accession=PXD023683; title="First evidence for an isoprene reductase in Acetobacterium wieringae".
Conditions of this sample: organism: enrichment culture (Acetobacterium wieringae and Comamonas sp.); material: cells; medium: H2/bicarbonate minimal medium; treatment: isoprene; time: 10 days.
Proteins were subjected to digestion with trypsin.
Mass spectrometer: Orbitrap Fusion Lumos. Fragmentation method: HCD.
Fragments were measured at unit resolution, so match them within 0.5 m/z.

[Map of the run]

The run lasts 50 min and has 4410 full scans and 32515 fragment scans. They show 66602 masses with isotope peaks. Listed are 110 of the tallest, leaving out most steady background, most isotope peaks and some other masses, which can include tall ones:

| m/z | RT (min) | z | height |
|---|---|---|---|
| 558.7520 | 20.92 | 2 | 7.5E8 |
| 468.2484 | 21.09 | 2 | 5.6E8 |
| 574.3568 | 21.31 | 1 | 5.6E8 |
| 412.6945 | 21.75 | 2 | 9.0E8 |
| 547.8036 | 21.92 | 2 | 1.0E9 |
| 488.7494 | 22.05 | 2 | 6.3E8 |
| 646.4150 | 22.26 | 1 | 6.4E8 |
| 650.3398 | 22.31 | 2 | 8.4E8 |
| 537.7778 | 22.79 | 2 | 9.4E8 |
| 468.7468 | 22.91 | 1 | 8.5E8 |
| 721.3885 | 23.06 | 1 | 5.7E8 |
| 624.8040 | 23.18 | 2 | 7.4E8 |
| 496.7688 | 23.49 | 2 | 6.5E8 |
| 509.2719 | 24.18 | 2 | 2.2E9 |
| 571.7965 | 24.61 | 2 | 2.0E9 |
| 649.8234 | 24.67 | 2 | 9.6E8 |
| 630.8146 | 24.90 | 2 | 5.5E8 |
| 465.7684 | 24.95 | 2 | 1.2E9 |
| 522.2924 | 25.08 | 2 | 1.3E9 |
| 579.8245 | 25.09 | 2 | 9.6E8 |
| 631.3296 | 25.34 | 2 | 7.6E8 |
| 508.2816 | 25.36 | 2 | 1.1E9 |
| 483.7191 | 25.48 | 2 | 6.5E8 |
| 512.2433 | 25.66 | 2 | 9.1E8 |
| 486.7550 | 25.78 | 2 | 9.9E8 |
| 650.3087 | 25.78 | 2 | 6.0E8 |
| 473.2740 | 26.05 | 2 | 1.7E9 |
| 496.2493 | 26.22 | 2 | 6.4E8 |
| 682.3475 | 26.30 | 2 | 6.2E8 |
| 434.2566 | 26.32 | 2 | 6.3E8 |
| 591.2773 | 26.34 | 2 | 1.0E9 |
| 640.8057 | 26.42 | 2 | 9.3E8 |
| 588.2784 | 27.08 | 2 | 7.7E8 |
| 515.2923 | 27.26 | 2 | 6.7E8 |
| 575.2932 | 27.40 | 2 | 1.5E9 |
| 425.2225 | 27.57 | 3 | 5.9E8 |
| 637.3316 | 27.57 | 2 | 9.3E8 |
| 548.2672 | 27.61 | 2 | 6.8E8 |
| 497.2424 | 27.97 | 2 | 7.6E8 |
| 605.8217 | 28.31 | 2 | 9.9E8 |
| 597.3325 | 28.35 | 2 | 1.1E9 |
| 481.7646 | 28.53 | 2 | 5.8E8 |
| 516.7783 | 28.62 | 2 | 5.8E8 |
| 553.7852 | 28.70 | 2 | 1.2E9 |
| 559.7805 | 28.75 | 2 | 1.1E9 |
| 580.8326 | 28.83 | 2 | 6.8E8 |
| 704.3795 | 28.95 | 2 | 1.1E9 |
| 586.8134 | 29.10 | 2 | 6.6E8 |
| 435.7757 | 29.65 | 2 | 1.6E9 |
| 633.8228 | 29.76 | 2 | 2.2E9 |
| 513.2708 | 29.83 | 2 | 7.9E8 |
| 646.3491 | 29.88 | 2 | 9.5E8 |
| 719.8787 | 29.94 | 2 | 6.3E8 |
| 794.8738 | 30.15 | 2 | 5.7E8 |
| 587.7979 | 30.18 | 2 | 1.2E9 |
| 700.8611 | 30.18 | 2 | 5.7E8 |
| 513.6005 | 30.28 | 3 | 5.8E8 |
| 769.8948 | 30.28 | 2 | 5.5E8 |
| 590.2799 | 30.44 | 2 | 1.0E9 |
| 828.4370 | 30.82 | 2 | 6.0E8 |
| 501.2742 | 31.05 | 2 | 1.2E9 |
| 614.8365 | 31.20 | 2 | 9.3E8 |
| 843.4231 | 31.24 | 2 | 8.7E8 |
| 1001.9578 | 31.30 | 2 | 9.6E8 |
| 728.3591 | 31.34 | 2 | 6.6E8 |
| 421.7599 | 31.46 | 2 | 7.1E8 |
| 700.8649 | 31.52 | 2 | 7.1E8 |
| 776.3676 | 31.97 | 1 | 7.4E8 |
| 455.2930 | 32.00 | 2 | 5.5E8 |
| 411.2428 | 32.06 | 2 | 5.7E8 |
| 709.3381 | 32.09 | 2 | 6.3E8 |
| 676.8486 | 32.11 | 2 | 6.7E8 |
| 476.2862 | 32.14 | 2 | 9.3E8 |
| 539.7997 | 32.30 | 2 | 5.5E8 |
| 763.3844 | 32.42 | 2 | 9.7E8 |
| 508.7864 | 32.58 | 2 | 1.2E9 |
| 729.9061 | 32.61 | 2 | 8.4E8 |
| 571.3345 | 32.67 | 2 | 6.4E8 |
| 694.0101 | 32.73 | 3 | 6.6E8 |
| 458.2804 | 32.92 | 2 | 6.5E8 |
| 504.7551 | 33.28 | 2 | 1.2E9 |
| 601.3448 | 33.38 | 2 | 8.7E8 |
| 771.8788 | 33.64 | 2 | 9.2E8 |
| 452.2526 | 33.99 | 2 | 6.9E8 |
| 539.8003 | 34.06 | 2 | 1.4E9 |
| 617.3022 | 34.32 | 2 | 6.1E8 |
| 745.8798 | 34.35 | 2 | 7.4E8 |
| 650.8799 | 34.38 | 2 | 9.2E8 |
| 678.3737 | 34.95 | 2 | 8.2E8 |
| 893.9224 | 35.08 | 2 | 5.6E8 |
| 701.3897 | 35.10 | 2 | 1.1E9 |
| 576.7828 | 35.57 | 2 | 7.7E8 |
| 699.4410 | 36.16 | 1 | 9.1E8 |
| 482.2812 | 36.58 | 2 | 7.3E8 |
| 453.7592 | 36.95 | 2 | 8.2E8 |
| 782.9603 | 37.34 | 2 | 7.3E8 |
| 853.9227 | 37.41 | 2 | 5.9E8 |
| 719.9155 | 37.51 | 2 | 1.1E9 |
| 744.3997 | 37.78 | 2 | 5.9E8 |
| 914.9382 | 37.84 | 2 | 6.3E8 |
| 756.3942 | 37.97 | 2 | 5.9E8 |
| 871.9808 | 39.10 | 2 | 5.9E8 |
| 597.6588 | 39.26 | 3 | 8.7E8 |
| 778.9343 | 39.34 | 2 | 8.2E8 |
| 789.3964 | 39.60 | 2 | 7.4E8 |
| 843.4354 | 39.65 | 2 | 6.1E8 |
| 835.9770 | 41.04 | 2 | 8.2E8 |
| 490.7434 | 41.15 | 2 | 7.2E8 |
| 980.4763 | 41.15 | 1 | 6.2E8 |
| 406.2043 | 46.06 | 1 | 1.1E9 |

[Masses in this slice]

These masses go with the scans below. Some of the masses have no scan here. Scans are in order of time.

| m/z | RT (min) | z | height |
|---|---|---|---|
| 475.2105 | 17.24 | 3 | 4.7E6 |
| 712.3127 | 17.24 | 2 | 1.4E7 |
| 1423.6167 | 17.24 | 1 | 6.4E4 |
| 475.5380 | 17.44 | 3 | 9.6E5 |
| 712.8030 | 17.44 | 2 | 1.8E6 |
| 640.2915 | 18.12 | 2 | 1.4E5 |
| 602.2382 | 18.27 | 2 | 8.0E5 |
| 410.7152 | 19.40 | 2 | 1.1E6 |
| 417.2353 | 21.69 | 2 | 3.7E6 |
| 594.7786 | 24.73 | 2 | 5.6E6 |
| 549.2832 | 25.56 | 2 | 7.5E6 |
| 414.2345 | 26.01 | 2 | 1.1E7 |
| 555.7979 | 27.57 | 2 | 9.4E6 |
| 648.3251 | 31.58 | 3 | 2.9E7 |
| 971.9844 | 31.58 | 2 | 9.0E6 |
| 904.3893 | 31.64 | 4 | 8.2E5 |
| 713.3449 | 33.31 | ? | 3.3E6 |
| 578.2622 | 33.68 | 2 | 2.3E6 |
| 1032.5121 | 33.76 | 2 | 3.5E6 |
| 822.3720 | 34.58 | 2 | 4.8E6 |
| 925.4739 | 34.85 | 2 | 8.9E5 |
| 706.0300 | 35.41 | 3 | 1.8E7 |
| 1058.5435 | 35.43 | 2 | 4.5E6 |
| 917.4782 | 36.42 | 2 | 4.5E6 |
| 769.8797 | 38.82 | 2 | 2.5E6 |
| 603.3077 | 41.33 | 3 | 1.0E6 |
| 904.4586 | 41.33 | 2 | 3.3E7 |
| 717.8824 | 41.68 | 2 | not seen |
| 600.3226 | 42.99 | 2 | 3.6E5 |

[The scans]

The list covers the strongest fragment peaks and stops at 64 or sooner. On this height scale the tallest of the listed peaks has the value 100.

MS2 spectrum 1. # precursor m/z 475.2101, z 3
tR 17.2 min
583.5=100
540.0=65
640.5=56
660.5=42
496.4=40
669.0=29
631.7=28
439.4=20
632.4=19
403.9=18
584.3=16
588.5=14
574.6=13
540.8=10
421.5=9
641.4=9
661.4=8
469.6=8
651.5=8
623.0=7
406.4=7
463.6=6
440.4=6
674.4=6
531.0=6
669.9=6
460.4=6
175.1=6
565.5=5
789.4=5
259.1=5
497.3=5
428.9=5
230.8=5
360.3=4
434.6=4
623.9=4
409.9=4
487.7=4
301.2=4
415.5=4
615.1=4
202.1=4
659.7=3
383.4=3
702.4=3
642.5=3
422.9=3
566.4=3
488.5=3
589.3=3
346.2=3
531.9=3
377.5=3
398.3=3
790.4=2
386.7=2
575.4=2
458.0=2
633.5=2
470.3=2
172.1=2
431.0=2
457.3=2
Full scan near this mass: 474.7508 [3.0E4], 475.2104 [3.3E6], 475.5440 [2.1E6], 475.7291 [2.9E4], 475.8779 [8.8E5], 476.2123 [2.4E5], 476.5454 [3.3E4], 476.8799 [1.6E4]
Explained peaks:
* 583.5 = y11 2+
* 540.0 = y10 2+
* 640.5 = y12 2+
* 496.4 = y9 2+
* 669.0 = y13 2+
* 631.7 = y12-H2O 2+ or y12-NH3 2+
* 439.4 = y8 2+
* 632.4 = y5
* 403.9 = y7 2+
* 574.6 = y11-H2O 2+ or y11-NH3 2+
* 421.5 = y12-H2O 3+ or y12-NH3 3+
* 460.4 = y3
* 175.1 = y1
* 259.1 = b3
* 346.2 = b4
* 633.5 = y5 iso1
Suggested sequence: SGNSSNASSGDRER
Estimated confidence: 99%

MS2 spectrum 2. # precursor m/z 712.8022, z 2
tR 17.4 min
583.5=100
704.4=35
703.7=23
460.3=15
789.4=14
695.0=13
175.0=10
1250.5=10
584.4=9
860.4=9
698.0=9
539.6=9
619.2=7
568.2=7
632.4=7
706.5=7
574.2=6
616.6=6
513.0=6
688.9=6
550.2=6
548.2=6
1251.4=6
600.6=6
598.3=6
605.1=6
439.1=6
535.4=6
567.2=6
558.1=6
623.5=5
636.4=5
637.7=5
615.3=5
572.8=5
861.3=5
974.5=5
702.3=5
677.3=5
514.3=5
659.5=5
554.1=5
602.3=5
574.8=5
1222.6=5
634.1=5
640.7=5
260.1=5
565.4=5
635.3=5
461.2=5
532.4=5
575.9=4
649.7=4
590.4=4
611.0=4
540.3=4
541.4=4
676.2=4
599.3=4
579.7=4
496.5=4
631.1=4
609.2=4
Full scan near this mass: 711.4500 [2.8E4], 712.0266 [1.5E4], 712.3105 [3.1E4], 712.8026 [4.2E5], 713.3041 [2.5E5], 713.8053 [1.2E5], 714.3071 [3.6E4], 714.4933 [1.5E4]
Compared with scan 1, the neutral mass is about 0.98 Da heavier. Recurring here: that scan's y1, y3, y5, y10 2+ and y11 2+.
Explained peaks:
* 583.5 = y11 2+
* 703.7 = parent-H2O 2+
* 460.3 = y3
* 789.4 = y7-NH3
* 175.0 = y1
* 1250.5 = b13
* 860.4 = y8-NH3
* 539.6 = y10 2+
* 619.2 = b7
* 632.4 = y5
* 548.2 = b6
* 1251.4 = b13 iso1
* 615.3 = y5-NH3
* 861.3 = y8-NH3 iso1
* 974.5 = y9-NH3
* 702.3 = y6-NH3
* 602.3 = b7-NH3
* 260.1 = b3
* 461.2 = y3 iso1
Suggested sequence: SGN[+0.9840]SSNASSGDRER
Estimated confidence: 98%

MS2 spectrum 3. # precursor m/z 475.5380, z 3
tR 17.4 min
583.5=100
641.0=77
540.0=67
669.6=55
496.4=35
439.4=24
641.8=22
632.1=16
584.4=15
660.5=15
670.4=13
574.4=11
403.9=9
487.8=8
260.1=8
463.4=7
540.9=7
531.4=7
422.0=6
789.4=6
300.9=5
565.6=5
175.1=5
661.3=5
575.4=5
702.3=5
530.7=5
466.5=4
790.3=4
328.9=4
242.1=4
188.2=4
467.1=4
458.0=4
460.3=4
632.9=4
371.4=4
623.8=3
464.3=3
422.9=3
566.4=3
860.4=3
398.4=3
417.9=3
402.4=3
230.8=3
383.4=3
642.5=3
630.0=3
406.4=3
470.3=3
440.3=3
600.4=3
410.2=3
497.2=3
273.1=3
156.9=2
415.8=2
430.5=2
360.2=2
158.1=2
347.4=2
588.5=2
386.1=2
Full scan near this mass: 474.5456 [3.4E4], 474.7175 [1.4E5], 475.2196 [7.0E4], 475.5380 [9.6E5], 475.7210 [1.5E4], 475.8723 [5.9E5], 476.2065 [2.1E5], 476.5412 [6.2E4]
Same neutral mass as scan 2, at another charge and at about the same time. The peaks in common include scan 2's b3, y1, y3, y10 2+ and y11 2+.
Explained peaks:
* 583.5 = y11 2+
* 641.0 = y12 2+
* 540.0 = y10 2+
* 669.6 = y13 2+
* 496.4 = y9 2+
* 439.4 = y8 2+
* 632.1 = y5 or y12-H2O 2+
* 660.5 = y13-H2O 2+
* 574.4 = y11-H2O 2+
* 403.9 = y7 2+
* 260.1 = b3
* 175.1 = y1
* 242.1 = b3-H2O
* 460.3 = y3
Suggested sequence: SGN[+0.9840]SSNASSGDRER
Estimated confidence: 98%

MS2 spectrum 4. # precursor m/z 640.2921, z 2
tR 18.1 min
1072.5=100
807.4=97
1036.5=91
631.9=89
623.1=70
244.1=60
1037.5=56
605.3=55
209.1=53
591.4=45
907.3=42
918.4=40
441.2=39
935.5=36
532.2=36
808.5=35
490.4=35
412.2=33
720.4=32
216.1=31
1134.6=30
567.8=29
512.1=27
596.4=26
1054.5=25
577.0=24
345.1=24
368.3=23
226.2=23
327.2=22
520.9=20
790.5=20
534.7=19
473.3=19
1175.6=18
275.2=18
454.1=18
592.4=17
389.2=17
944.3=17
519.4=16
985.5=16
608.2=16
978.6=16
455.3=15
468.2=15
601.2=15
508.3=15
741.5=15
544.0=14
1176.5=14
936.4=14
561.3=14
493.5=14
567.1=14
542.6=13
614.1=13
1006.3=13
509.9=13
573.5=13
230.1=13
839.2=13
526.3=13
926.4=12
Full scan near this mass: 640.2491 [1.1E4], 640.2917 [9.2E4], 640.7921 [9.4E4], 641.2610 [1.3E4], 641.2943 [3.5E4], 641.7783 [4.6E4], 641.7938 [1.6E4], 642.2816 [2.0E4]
Explained peaks:
* 807.4 = y7
* 1036.5 = y9
* 244.1 = b2
* 1037.5 = y9 iso1
* 591.4 = y5
* 935.5 = y8
* 808.5 = y7 iso1
* 490.4 = y4
* 720.4 = y6
* 216.1 = a2
* 345.1 = b3
* 226.2 = b2-H2O
* 327.2 = b3-H2O
* 790.5 = b7 or y7-NH3
* 473.3 = b4 or y4-NH3
* 275.2 = y2
* 592.4 = y5 iso1
* 389.2 = y3
* 468.2 = y8 2+
* 936.4 = y8 iso1
Suggested sequence: NETQSETTNQK
Estimated confidence: 99%

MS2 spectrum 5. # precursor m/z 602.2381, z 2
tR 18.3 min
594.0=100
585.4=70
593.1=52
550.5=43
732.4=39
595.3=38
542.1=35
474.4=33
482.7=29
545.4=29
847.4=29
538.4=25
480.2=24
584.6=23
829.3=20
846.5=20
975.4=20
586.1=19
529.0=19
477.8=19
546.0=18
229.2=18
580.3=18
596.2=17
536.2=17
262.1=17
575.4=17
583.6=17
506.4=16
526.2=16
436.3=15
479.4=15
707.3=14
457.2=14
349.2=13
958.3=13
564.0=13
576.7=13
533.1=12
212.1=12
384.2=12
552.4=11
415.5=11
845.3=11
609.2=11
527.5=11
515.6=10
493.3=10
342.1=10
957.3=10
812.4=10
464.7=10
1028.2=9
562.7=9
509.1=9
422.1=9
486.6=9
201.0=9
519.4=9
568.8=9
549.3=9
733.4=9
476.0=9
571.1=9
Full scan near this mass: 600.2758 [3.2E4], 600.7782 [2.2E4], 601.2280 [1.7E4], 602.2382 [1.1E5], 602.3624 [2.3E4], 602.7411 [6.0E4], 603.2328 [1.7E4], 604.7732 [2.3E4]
Explained peaks:
* 593.1 = parent-H2O 2+
* 732.4 = y6
* 595.3 = y5
* 545.4 = y9 2+
* 480.2 = y4
* 846.5 = y7
* 975.4 = y8
* 229.2 = b2
* 596.2 = y5 iso1
* 262.1 = y2
* 707.3 = b6-NH3
* 349.2 = y3
* 212.1 = b2-NH3
* 609.2 = b5
* 733.4 = y6 iso1
Suggested sequence: NNENHDMSDK
Estimated confidence: 99%

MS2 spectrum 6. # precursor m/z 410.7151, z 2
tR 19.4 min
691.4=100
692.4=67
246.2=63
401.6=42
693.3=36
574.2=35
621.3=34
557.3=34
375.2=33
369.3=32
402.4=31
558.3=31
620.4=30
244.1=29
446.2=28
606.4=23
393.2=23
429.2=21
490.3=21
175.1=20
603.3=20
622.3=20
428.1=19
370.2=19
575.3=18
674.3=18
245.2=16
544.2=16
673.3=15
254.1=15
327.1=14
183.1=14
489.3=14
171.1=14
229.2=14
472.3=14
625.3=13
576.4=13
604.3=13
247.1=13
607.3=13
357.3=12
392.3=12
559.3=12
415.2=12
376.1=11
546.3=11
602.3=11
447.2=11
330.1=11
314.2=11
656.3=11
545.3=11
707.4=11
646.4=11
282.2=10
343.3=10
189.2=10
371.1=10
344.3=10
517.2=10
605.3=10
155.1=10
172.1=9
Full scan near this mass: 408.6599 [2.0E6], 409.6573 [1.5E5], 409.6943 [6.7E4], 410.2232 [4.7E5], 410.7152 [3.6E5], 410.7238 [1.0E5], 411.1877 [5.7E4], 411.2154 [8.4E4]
Explained peaks:
* 692.4 = y6
* 246.2 = y2
* 401.6 = parent-H2O 2+
* 693.3 = y6 iso1
* 621.3 = y5
* 557.3 = b5-H2O
* 375.2 = y3
* 446.2 = b4
* 429.2 = b4-NH3
* 490.3 = y4
* 603.3 = y5-H2O
* 674.3 = b6
* 183.1 = b2-NH3
* 229.2 = y2-NH3
* 472.3 = y4-H2O
* 357.3 = y3-H2O
* 376.1 = y3 iso1
* 447.2 = b4 iso1
* 314.2 = b3-NH3
* 656.3 = b6-H2O
Suggested sequence: KAMN[+0.9840]EVK
Estimated confidence: 85%

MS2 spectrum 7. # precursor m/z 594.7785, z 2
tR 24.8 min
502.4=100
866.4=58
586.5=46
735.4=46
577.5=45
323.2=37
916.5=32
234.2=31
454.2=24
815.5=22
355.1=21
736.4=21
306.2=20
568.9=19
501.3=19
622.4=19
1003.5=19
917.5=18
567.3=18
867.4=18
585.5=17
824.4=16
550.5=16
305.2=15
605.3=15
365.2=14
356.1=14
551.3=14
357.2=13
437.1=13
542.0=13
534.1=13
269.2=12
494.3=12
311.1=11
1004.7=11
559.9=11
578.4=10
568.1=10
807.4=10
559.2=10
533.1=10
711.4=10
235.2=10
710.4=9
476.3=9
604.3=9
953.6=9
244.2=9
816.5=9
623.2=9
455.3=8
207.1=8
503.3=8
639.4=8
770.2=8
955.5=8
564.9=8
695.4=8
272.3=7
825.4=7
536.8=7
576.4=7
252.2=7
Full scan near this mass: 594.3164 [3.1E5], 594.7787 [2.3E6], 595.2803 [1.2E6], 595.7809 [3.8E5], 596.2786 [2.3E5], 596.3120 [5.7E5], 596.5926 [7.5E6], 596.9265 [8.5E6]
Explained peaks:
* 502.4 = y8 2+
* 866.4 = y7
* 735.4 = y6
* 323.2 = b3
* 234.2 = y2
* 454.2 = b4
* 736.4 = y6 iso1
* 306.2 = b3-NH3
* 622.4 = y5
* 1003.5 = y8
* 567.3 = b5
* 867.4 = y7 iso1
* 824.4 = b7
* 305.2 = b3-H2O
* 365.2 = y3
* 437.1 = b4-NH3
* 494.3 = y4
* 1004.7 = y8 iso1
* 807.4 = b7-NH3
* 476.3 = y4-H2O
* 604.3 = y5-H2O
* 623.2 = y5 iso1
* 455.3 = b4 iso1
* 955.5 = b8
* 695.4 = b6
* 825.4 = b7 iso1
Suggested sequence: ANHMIQEMSK
Estimated confidence: 99%

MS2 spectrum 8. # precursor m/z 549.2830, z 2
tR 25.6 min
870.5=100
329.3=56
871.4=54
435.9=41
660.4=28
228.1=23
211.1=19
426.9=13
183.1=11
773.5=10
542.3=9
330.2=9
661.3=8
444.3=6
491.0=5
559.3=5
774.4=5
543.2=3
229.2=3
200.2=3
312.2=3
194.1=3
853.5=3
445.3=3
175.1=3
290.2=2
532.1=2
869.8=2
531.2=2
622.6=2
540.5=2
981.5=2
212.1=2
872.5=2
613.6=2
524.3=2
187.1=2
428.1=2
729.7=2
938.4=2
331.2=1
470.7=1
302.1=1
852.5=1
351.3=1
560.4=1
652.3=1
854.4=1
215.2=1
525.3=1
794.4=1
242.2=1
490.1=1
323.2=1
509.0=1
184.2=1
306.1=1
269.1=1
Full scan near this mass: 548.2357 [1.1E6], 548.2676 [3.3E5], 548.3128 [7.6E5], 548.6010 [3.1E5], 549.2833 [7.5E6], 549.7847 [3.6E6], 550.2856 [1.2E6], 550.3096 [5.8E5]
Explained peaks:
* 870.5 = y8
* 329.3 = y3
* 871.4 = y8 iso1
* 435.9 = y8 2+
* 660.4 = y6
* 228.1 = b2
* 211.1 = b2-NH3
* 426.9 = y8-H2O 2+
* 773.5 = y7
* 542.3 = y5-NH3
* 661.3 = y6 iso1
* 444.3 = y4
* 491.0 = y9-H2O 2+
* 559.3 = y5
* 774.4 = y7 iso1
* 543.2 = y5-NH3 iso1
* 200.2 = a2
* 312.2 = y3-NH3
* 853.5 = y8-NH3
* 175.1 = y1
* 560.4 = y5 iso1
* 854.4 = y8-NH3 iso1
Suggested sequence: VQPLTDDPGR
Estimated confidence: 99%

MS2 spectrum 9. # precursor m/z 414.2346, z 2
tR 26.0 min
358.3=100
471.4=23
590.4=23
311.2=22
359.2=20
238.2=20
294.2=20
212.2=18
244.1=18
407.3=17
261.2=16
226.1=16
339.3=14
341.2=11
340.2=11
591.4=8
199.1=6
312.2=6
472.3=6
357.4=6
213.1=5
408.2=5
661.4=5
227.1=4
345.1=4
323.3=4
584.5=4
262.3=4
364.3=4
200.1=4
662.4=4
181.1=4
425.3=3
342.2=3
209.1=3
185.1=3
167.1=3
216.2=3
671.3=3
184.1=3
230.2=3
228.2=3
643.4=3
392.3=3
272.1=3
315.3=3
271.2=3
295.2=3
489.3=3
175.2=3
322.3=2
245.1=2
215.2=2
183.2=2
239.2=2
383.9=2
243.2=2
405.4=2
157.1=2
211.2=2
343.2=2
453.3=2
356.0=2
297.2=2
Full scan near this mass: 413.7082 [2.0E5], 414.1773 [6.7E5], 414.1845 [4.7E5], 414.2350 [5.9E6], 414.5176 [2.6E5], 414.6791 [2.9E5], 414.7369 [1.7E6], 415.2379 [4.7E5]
Explained peaks:
* 358.3 = y3
* 471.4 = y4
* 359.2 = y3 iso1
* 244.1 = b2
* 261.2 = y2
* 226.1 = b2-H2O
* 339.3 = b3-H2O
* 341.2 = y3-NH3
* 472.3 = y4 iso1
* 584.5 = y5
* 216.2 = a2
* 243.2 = y2-H2O
Suggested sequence: ENIIPNK
Estimated confidence: 50%

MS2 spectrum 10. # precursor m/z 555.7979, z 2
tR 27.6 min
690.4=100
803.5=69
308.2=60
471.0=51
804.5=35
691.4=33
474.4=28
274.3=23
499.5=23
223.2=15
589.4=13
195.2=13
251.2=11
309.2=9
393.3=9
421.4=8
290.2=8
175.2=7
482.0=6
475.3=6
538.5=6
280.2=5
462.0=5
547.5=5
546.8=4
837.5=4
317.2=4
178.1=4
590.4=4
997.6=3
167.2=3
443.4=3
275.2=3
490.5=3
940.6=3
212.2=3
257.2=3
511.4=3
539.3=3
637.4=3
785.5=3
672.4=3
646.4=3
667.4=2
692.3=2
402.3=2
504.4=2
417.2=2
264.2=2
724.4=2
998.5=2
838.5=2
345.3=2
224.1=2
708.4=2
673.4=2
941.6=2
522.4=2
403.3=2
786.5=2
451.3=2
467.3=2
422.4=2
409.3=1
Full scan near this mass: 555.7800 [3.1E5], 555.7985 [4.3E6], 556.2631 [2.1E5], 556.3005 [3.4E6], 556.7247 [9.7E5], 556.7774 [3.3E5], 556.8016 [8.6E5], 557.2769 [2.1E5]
Explained peaks:
* 690.4 = y6
* 803.5 = y7
* 308.2 = b3
* 471.0 = y8 2+
* 804.5 = y7 iso1
* 691.4 = y6 iso1
* 474.4 = y4
* 274.3 = y2
* 499.5 = y9 2+
* 589.4 = y5
* 393.3 = a4
* 421.4 = b4
* 290.2 = b3-H2O
* 175.2 = y1
* 475.3 = y4 iso1
* 280.2 = a3
* 837.5 = b8
* 590.4 = y5 iso1
* 997.6 = y9
* 940.6 = y8
* 257.2 = y2-NH3
* 637.4 = b6
* 785.5 = y7-H2O
* 672.4 = y6-H2O
* 402.3 = y7 2+
* 504.4 = b5-H2O
* 998.5 = y9 iso1
* 838.5 = b8 iso1
* 708.4 = b7
* 941.6 = y8 iso1
* 522.4 = b5
* 422.4 = b4 iso1
Suggested sequence: LGHITDAEVR
Estimated confidence: 99%

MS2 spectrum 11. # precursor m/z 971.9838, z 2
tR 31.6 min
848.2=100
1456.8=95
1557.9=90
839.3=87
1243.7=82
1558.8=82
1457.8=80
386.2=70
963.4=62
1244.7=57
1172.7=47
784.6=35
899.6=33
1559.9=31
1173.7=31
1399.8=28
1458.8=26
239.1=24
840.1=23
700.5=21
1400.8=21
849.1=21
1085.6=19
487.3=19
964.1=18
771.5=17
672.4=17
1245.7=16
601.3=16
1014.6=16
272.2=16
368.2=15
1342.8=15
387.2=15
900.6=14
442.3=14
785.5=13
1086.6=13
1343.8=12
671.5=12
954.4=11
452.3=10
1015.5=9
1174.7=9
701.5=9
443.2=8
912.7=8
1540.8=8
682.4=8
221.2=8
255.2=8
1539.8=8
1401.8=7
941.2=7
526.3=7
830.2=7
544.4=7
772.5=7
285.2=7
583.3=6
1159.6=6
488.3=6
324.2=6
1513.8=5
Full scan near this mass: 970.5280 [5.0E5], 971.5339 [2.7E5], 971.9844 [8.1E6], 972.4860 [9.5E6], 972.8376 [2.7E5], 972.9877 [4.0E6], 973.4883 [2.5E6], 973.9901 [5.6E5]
Explained peaks:
* 848.2 = y17 2+
* 1456.8 = y15
* 1557.9 = y16
* 1243.7 = y12
* 1457.8 = y15 iso1
* 386.2 = b3
* 963.4 = parent-H2O 2+
* 1244.7 = y12 iso1
* 1172.7 = y11
* 784.6 = y7
* 899.6 = y8
* 1173.7 = y11 iso1
* 1399.8 = y14
* 700.5 = b7
* 1400.8 = y14 iso1
* 1085.6 = y10
* 487.3 = b4
* 771.5 = b8
* 672.4 = a7
* 601.3 = b6
* 1014.6 = y9
* 272.2 = y2
* 368.2 = b3-H2O
* 1342.8 = y13
* 387.2 = b3 iso1
* 900.6 = y8 iso1
* 442.3 = y4
* 785.5 = y7 iso1
* 1086.6 = y10 iso1
* 1343.8 = y13 iso1
* 671.5 = y6
* 1015.5 = y9 iso1
* 701.5 = b7 iso1
* 912.7 = y18-H2O 2+
* 1540.8 = b16-H2O or y16-NH3
* 682.4 = b7-H2O
* 221.2 = a2
* 255.2 = y2-NH3
* 1539.8 = y16-H2O
* 526.3 = b5-H2O
* 544.4 = b5
* 772.5 = b8 iso1
* 583.3 = b6-H2O
* 1159.6 = b12
* 488.3 = b4 iso1
Suggested sequence: TFHTGGVASADDITQGLPR
Estimated confidence: 99%

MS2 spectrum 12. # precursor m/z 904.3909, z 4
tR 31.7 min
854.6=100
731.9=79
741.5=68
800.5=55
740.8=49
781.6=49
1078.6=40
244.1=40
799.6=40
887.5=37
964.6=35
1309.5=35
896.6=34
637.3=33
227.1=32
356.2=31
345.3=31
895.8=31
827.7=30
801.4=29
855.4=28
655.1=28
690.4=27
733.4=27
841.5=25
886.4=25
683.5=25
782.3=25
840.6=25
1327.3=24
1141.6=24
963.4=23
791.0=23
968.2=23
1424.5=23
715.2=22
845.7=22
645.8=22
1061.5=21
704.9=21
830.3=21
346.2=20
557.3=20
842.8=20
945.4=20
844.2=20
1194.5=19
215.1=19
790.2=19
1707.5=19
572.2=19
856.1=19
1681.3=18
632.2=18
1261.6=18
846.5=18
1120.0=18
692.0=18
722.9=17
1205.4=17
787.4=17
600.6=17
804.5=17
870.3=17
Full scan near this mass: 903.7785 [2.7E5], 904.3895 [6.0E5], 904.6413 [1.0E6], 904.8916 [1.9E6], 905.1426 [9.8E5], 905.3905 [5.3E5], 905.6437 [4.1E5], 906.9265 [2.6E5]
Explained peaks:
* 854.6 = b16 2+
* 800.5 = y6
* 740.8 = b14 2+
* 781.6 = b15-H2O 2+
* 1078.6 = y8
* 244.1 = y2
* 637.3 = y5
* 345.3 = y3
* 801.4 = y6 iso1
* 655.1 = b12 2+ or y10 2+
* 690.4 = b13 2+
* 841.5 = y13 2+
* 683.5 = b6
* 963.4 = y7
* 845.7 = b16-H2O 2+
* 1061.5 = y8-NH3
* 945.4 = y7-H2O or y15-H2O 2+
Suggested sequence: EGLFHVENTGSHATVQPEEEDDDDYYYETPK
Estimated confidence: 99%

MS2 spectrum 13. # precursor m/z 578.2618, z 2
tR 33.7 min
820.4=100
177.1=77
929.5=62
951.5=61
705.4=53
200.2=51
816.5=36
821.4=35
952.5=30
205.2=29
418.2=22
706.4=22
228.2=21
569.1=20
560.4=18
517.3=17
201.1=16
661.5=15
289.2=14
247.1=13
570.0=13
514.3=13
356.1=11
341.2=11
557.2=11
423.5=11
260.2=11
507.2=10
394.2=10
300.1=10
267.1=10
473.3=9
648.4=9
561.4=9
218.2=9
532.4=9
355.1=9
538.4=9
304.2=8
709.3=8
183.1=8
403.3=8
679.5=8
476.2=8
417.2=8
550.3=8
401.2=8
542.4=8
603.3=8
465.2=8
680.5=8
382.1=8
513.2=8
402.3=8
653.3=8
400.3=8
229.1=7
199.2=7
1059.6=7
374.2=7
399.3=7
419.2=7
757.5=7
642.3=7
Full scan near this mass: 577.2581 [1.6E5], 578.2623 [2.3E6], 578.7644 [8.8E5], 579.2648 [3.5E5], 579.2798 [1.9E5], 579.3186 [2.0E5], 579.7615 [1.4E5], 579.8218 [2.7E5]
Explained peaks:
* 820.4 = y8
* 177.1 = a2
* 951.5 = y9
* 705.4 = y7
* 200.2 = y2-H2O
* 821.4 = y8 iso1
* 952.5 = y9 iso1
* 205.2 = b2
* 418.2 = y4
* 706.4 = y7 iso1
* 517.3 = y5
* 289.2 = y3
* 648.4 = y6
* 218.2 = y2
* 476.2 = y9 2+
* 400.3 = y4-H2O
* 419.2 = y4 iso1
Suggested sequence: GFMDGMVEAAK
Estimated confidence: 99%

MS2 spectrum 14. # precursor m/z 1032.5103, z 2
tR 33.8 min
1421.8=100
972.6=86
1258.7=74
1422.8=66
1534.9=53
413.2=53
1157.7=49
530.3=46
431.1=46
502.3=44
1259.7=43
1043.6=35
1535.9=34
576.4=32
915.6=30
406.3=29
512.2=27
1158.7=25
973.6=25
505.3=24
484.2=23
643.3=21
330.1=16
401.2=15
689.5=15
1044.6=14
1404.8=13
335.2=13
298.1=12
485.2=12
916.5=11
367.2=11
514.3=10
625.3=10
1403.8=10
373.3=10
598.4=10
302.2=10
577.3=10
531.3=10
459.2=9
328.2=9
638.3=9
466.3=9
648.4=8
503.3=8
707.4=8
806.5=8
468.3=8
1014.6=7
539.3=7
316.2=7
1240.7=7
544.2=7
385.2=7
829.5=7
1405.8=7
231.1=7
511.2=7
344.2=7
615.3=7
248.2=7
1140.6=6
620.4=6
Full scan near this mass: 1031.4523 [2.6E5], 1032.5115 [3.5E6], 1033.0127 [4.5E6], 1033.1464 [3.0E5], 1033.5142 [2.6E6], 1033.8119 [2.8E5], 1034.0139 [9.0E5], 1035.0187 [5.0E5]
Explained peaks:
* 1421.8 = y14
* 972.6 = y10
* 1258.7 = y13
* 1422.8 = y14 iso1
* 1534.9 = y15
* 413.2 = b4-H2O
* 1157.7 = y12
* 530.3 = b5
* 431.1 = b4
* 502.3 = a5
* 1259.7 = y13 iso1
* 1043.6 = y11
* 1535.9 = y15 iso1
* 576.4 = y6
* 915.6 = y9
* 406.3 = y4
* 512.2 = b5-H2O
* 1158.7 = y12 iso1
* 973.6 = y10 iso1
* 505.3 = y5
* 643.3 = b6
* 689.5 = y7
* 1044.6 = y11 iso1
* 1404.8 = y14-NH3
* 335.2 = y3
* 298.1 = b3-H2O
* 916.5 = y9 iso1
* 625.3 = b6-H2O
* 1403.8 = y14-H2O
* 577.3 = y6 iso1
* 531.3 = b5 iso1
* 806.5 = b7
* 316.2 = b3
* 1240.7 = y13-H2O
* 1405.8 = y14-NH3 iso1
* 231.1 = y2-NH3
* 615.3 = a6
* 248.2 = y2
* 1140.6 = y12-NH3
Suggested sequence: EADDVIYTNAGPEIAVASTK
Estimated confidence: 99%

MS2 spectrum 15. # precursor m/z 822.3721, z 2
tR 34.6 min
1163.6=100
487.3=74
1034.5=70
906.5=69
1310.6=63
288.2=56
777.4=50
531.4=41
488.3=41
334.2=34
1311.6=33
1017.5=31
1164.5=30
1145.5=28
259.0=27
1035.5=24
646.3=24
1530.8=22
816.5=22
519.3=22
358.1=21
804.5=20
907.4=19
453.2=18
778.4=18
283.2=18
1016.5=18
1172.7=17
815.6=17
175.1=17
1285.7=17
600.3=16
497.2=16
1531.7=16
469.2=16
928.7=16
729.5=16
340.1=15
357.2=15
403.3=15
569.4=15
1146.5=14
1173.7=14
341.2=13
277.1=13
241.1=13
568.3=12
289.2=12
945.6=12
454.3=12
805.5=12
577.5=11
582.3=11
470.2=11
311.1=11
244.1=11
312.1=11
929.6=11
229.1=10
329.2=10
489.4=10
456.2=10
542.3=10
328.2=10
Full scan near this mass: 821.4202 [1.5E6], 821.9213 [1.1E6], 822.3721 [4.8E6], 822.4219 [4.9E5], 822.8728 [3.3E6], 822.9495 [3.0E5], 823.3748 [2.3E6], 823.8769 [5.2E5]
Explained peaks:
* 1163.6 = y9
* 1034.5 = y8
* 906.5 = y7
* 1310.6 = y10
* 288.2 = y2
* 777.4 = y6
* 531.4 = y4
* 334.2 = b3
* 1311.6 = y10 iso1
* 1017.5 = y8-NH3
* 1164.5 = y9 iso1
* 1145.5 = y9-H2O
* 1035.5 = y8 iso1
* 646.3 = y5
* 1530.8 = y12
* 907.4 = y7 iso1
* 453.2 = a4
* 778.4 = y6 iso1
* 175.1 = y1
* 1531.7 = y12 iso1
* 403.3 = y3
* 582.3 = a5 or y9 2+
Suggested sequence: IGYFEQEMDQDIR
Estimated confidence: 99%

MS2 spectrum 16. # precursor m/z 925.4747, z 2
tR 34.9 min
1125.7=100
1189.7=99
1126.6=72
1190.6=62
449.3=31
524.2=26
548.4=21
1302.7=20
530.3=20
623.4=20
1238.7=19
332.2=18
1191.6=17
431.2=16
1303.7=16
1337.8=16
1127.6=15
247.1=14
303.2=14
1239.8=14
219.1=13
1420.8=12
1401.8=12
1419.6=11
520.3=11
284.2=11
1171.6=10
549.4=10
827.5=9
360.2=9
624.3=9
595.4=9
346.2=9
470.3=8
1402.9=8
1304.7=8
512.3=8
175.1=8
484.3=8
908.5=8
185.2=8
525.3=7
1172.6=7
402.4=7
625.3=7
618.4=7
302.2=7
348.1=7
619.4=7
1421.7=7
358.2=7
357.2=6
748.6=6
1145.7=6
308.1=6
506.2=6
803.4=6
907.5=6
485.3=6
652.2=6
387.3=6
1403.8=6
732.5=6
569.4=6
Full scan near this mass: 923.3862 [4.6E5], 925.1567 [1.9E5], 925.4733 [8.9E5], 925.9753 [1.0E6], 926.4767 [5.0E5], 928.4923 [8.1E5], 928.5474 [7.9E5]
Explained peaks:
* 1189.7 = y10
* 1190.6 = y10 iso1
* 449.3 = b4
* 548.4 = b5
* 1302.7 = y11
* 530.3 = b5-H2O
* 431.2 = b4-H2O
* 1303.7 = y11 iso1
* 1401.8 = y12
* 520.3 = a5
* 284.2 = b3-H2O
* 1171.6 = y10-H2O
* 549.4 = b5 iso1
* 595.4 = y10 2+
* 1402.9 = y12 iso1
* 185.2 = b2-H2O
* 302.2 = b3
* 619.4 = y5
* 748.6 = y6
* 652.2 = y11 2+
Suggested sequence: TTVM[+15.9949]VIPTNEELM[+15.9949]IAR
Estimated confidence: 99%

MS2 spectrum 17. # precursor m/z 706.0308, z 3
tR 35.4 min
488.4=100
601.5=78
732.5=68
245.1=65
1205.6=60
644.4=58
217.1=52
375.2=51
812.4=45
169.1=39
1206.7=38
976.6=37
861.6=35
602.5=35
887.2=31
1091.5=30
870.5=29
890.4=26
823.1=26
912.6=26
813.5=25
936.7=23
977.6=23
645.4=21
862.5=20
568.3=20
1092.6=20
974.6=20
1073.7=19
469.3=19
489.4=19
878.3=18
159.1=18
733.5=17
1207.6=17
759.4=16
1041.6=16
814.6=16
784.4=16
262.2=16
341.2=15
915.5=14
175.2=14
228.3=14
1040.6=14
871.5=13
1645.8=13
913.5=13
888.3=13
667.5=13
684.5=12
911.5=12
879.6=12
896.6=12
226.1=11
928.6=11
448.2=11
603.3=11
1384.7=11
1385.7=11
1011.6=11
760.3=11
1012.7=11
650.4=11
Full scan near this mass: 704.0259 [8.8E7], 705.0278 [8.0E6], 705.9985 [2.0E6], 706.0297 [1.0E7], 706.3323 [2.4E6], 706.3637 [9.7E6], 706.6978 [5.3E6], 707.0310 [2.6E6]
Explained peaks:
* 488.4 = y4
* 601.5 = y5
* 732.5 = y6
* 245.1 = b2
* 1205.6 = y10
* 217.1 = a2
* 375.2 = y3
* 812.4 = b7
* 1206.7 = y10 iso1
* 976.6 = y8
* 861.6 = y7
* 602.5 = y5 iso1
* 887.2 = y15 2+
* 1091.5 = y9
* 823.1 = y14 2+
* 813.5 = b7 iso1
* 936.7 = y16 2+
* 977.6 = y8 iso1
* 862.5 = y7 iso1
* 1092.6 = y9 iso1
* 489.4 = y4 iso1
* 733.5 = y6 iso1
* 262.2 = y2
* 175.2 = y1
* 911.5 = b8
* 1384.7 = b12
* 1385.7 = b12 iso1
Suggested sequence: IMVKPNEVNDDEMILLSR
Estimated confidence: 99%

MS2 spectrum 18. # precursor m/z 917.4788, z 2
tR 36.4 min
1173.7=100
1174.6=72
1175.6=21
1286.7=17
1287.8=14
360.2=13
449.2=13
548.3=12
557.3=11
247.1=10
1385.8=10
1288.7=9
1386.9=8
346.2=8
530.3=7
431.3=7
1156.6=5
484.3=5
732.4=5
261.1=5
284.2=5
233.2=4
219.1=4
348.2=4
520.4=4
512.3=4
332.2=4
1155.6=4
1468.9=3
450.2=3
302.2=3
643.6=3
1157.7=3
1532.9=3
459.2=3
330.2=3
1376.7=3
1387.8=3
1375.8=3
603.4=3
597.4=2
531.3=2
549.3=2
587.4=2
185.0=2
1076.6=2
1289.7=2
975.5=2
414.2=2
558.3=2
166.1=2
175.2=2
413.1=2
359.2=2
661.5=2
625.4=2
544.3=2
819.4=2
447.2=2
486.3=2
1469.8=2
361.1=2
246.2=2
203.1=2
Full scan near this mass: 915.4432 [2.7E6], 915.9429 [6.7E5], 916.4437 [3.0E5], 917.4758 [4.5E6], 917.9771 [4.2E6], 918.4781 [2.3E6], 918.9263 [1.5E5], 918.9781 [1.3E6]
Against scan 16, the neutral mass is about 15.99 Da lighter. The peaks in common include scan 16's b3, b4 and b5. Moved by the same mass, divided by the ion's charge: that scan's y5 to 603.4, y6 to 732.4, y10 to 1173.7, y10 2+ to 587.4, y11 to 1286.7.
Explained peaks:
* 1173.7 = y10
* 1174.6 = y10 iso1
* 1286.7 = y11
* 1287.8 = y11 iso1
* 449.2 = b4
* 548.3 = b5
* 1385.8 = y12
* 1386.9 = y12 iso1
* 530.3 = b5-H2O
* 431.3 = b4-H2O
* 1156.6 = y10-NH3
* 732.4 = y6
* 284.2 = b3-H2O
* 520.4 = a5
* 1155.6 = y10-H2O
* 450.2 = b4 iso1
* 302.2 = b3
* 1157.7 = y10-NH3 iso1
* 1532.9 = y13
* 603.4 = y5
* 549.3 = b5 iso1
* 587.4 = y10 2+
* 185.0 = b2-H2O
* 1076.6 = y9
* 975.5 = y8
* 359.2 = y3
* 661.5 = b6
* 246.2 = y2
* 203.1 = b2
Suggested sequence: TTVM[+15.9949]VIPTNEELMIAR
Estimated confidence: 99%

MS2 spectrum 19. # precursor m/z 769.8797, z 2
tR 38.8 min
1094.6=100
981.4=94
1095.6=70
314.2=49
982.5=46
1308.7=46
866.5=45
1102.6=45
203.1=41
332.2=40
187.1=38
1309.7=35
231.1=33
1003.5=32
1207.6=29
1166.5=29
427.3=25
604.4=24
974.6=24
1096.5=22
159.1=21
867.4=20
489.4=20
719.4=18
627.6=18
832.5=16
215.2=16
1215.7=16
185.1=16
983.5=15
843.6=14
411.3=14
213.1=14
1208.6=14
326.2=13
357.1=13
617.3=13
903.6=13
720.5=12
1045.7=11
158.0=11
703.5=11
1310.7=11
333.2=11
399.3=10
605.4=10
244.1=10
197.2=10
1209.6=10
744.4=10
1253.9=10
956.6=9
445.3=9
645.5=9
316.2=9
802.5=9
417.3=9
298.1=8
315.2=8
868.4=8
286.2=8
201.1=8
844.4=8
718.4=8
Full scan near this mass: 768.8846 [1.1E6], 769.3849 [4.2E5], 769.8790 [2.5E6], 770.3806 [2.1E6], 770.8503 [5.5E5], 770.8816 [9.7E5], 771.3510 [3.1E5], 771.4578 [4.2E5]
Explained peaks:
* 1094.6 = y9
* 981.4 = y8
* 1095.6 = y9 iso1
* 314.2 = b3-H2O
* 982.5 = y8 iso1
* 1308.7 = y11
* 866.5 = y7
* 203.1 = a2
* 332.2 = b3
* 1309.7 = y11 iso1
* 231.1 = b2
* 1207.6 = y10
* 427.3 = b4-H2O
* 604.4 = y5
* 867.4 = y7 iso1
* 489.4 = y4
* 719.4 = y6
* 213.1 = b2-H2O
* 1208.6 = y10 iso1
* 605.4 = y5 iso1
* 445.3 = b4
* 802.5 = b7-H2O
* 417.3 = a4
Suggested sequence: MVTIIDFDDNLSR
Estimated confidence: 99%

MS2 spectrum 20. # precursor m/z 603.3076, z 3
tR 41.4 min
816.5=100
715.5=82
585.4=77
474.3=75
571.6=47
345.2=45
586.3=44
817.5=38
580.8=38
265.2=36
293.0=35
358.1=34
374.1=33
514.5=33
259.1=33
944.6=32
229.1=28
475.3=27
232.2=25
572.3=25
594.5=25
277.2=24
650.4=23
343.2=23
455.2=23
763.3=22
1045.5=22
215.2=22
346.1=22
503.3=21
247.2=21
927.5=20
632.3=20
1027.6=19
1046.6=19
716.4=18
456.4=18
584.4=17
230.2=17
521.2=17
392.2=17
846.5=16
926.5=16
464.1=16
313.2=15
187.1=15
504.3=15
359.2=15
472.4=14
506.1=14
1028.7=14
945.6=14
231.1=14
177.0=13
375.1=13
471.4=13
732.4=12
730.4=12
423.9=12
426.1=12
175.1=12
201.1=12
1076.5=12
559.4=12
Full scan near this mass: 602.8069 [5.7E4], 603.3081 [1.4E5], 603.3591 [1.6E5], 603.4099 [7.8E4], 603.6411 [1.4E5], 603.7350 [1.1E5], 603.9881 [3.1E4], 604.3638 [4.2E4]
Explained peaks:
* 816.5 = y7
* 715.5 = y6
* 474.3 = y4
* 345.2 = y3
* 265.2 = a2
* 944.6 = y8
* 475.3 = y4 iso1
* 232.2 = y2
* 650.4 = b5
* 763.3 = b6
* 1045.5 = y9
* 503.3 = b4-H2O
* 927.5 = y8-NH3
* 632.3 = b5-H2O
* 716.4 = y6 iso1
* 584.4 = y5-H2O
* 392.2 = b3
* 846.5 = b7-H2O
* 945.6 = y8 iso1
* 732.4 = b12 2+
* 423.9 = b7-H2O 2+
* 175.1 = y1
Suggested sequence: EYVEEITQTLQELGR
Estimated confidence: 99%

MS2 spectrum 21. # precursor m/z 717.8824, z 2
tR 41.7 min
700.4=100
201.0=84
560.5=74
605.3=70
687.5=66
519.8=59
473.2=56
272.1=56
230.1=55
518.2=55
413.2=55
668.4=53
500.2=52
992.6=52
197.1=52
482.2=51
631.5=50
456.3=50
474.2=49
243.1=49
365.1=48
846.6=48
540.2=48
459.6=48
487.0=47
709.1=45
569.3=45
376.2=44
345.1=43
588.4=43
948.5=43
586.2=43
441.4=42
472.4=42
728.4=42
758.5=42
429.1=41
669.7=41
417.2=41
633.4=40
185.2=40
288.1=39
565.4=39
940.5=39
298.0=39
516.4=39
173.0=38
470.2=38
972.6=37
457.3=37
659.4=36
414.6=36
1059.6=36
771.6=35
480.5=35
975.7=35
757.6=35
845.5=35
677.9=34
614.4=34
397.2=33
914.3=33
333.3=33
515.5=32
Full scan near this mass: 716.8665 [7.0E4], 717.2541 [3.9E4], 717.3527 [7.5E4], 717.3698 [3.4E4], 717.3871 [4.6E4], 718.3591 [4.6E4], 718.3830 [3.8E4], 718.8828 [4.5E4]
Explained peaks: no assignments
Suggested sequence: no reliable match

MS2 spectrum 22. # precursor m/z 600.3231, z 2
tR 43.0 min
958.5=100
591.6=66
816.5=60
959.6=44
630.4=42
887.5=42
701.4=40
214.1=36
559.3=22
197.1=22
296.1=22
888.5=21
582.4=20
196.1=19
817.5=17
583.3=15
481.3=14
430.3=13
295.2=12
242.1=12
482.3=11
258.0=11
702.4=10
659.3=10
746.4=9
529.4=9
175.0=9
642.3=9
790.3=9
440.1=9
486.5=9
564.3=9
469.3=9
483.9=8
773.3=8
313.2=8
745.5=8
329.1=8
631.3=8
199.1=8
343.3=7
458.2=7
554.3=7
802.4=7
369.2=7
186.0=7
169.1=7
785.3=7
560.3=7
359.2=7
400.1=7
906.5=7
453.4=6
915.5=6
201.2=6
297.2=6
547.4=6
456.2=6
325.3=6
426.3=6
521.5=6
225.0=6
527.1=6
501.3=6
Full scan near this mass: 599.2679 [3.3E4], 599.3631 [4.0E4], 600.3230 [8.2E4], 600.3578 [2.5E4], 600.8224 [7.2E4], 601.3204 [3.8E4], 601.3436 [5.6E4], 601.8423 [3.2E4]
Explained peaks:
* 958.5 = y10
* 591.6 = parent-H2O 2+
* 816.5 = y8
* 959.6 = y10 iso1
* 630.4 = y6
* 887.5 = y9
* 701.4 = y7
* 214.1 = a2
* 559.3 = y5
* 296.1 = b3-NH3
* 888.5 = y9 iso1
* 817.5 = y8 iso1
* 481.3 = b5-H2O
* 430.3 = y4
* 295.2 = b3-H2O
* 242.1 = b2
* 702.4 = y7 iso1
* 175.0 = y1
* 313.2 = b3
* 631.3 = y6 iso1
* 560.3 = y5 iso1
* 359.2 = y3
* 225.0 = b2-NH3
Suggested sequence: QIAADAAEAAIR
Estimated confidence: 99%

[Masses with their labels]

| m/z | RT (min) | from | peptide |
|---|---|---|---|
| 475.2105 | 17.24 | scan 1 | SGNSSNASSGDRER |
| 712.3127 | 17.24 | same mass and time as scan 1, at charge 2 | SGNSSNASSGDRER |
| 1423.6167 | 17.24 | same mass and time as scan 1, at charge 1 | SGNSSNASSGDRER |
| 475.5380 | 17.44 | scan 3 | SGN[+0.9840]SSNASSGDRER |
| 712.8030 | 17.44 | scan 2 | SGN[+0.9840]SSNASSGDRER |
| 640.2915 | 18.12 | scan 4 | NETQSETTNQK |
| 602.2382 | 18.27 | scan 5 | NNENHDMSDK |
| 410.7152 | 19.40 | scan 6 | KAMN[+0.9840]EVK |
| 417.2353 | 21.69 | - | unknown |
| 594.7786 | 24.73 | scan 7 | ANHMIQEMSK |
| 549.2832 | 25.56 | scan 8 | VQPLTDDPGR |
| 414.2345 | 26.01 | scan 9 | ENIIPNK (uncertain) |
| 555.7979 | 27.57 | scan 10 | LGHITDAEVR |
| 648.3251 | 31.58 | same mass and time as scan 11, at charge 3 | TFHTGGVASADDITQGLPR |
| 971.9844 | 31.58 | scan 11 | TFHTGGVASADDITQGLPR |
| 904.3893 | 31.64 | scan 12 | EGLFHVENTGSHATVQPEEEDDDDYYYETPK |
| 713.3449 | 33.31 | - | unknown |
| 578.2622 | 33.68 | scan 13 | GFMDGMVEAAK |
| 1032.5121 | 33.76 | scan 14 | EADDVIYTNAGPEIAVASTK |
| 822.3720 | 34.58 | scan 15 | IGYFEQEMDQDIR |
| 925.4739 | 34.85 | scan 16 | TTVM[+15.9949]VIPTNEELM[+15.9949]IAR |
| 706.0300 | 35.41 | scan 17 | IMVKPNEVNDDEMILLSR |
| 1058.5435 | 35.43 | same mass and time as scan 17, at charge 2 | IMVKPNEVNDDEMILLSR |
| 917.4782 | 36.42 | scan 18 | TTVM[+15.9949]VIPTNEELMIAR |
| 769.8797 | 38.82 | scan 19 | MVTIIDFDDNLSR |
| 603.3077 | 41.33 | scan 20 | EYVEEITQTLQELGR |
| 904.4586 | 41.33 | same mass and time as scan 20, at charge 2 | EYVEEITQTLQELGR |
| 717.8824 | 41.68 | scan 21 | unknown |
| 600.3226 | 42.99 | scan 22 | QIAADAAEAAIR |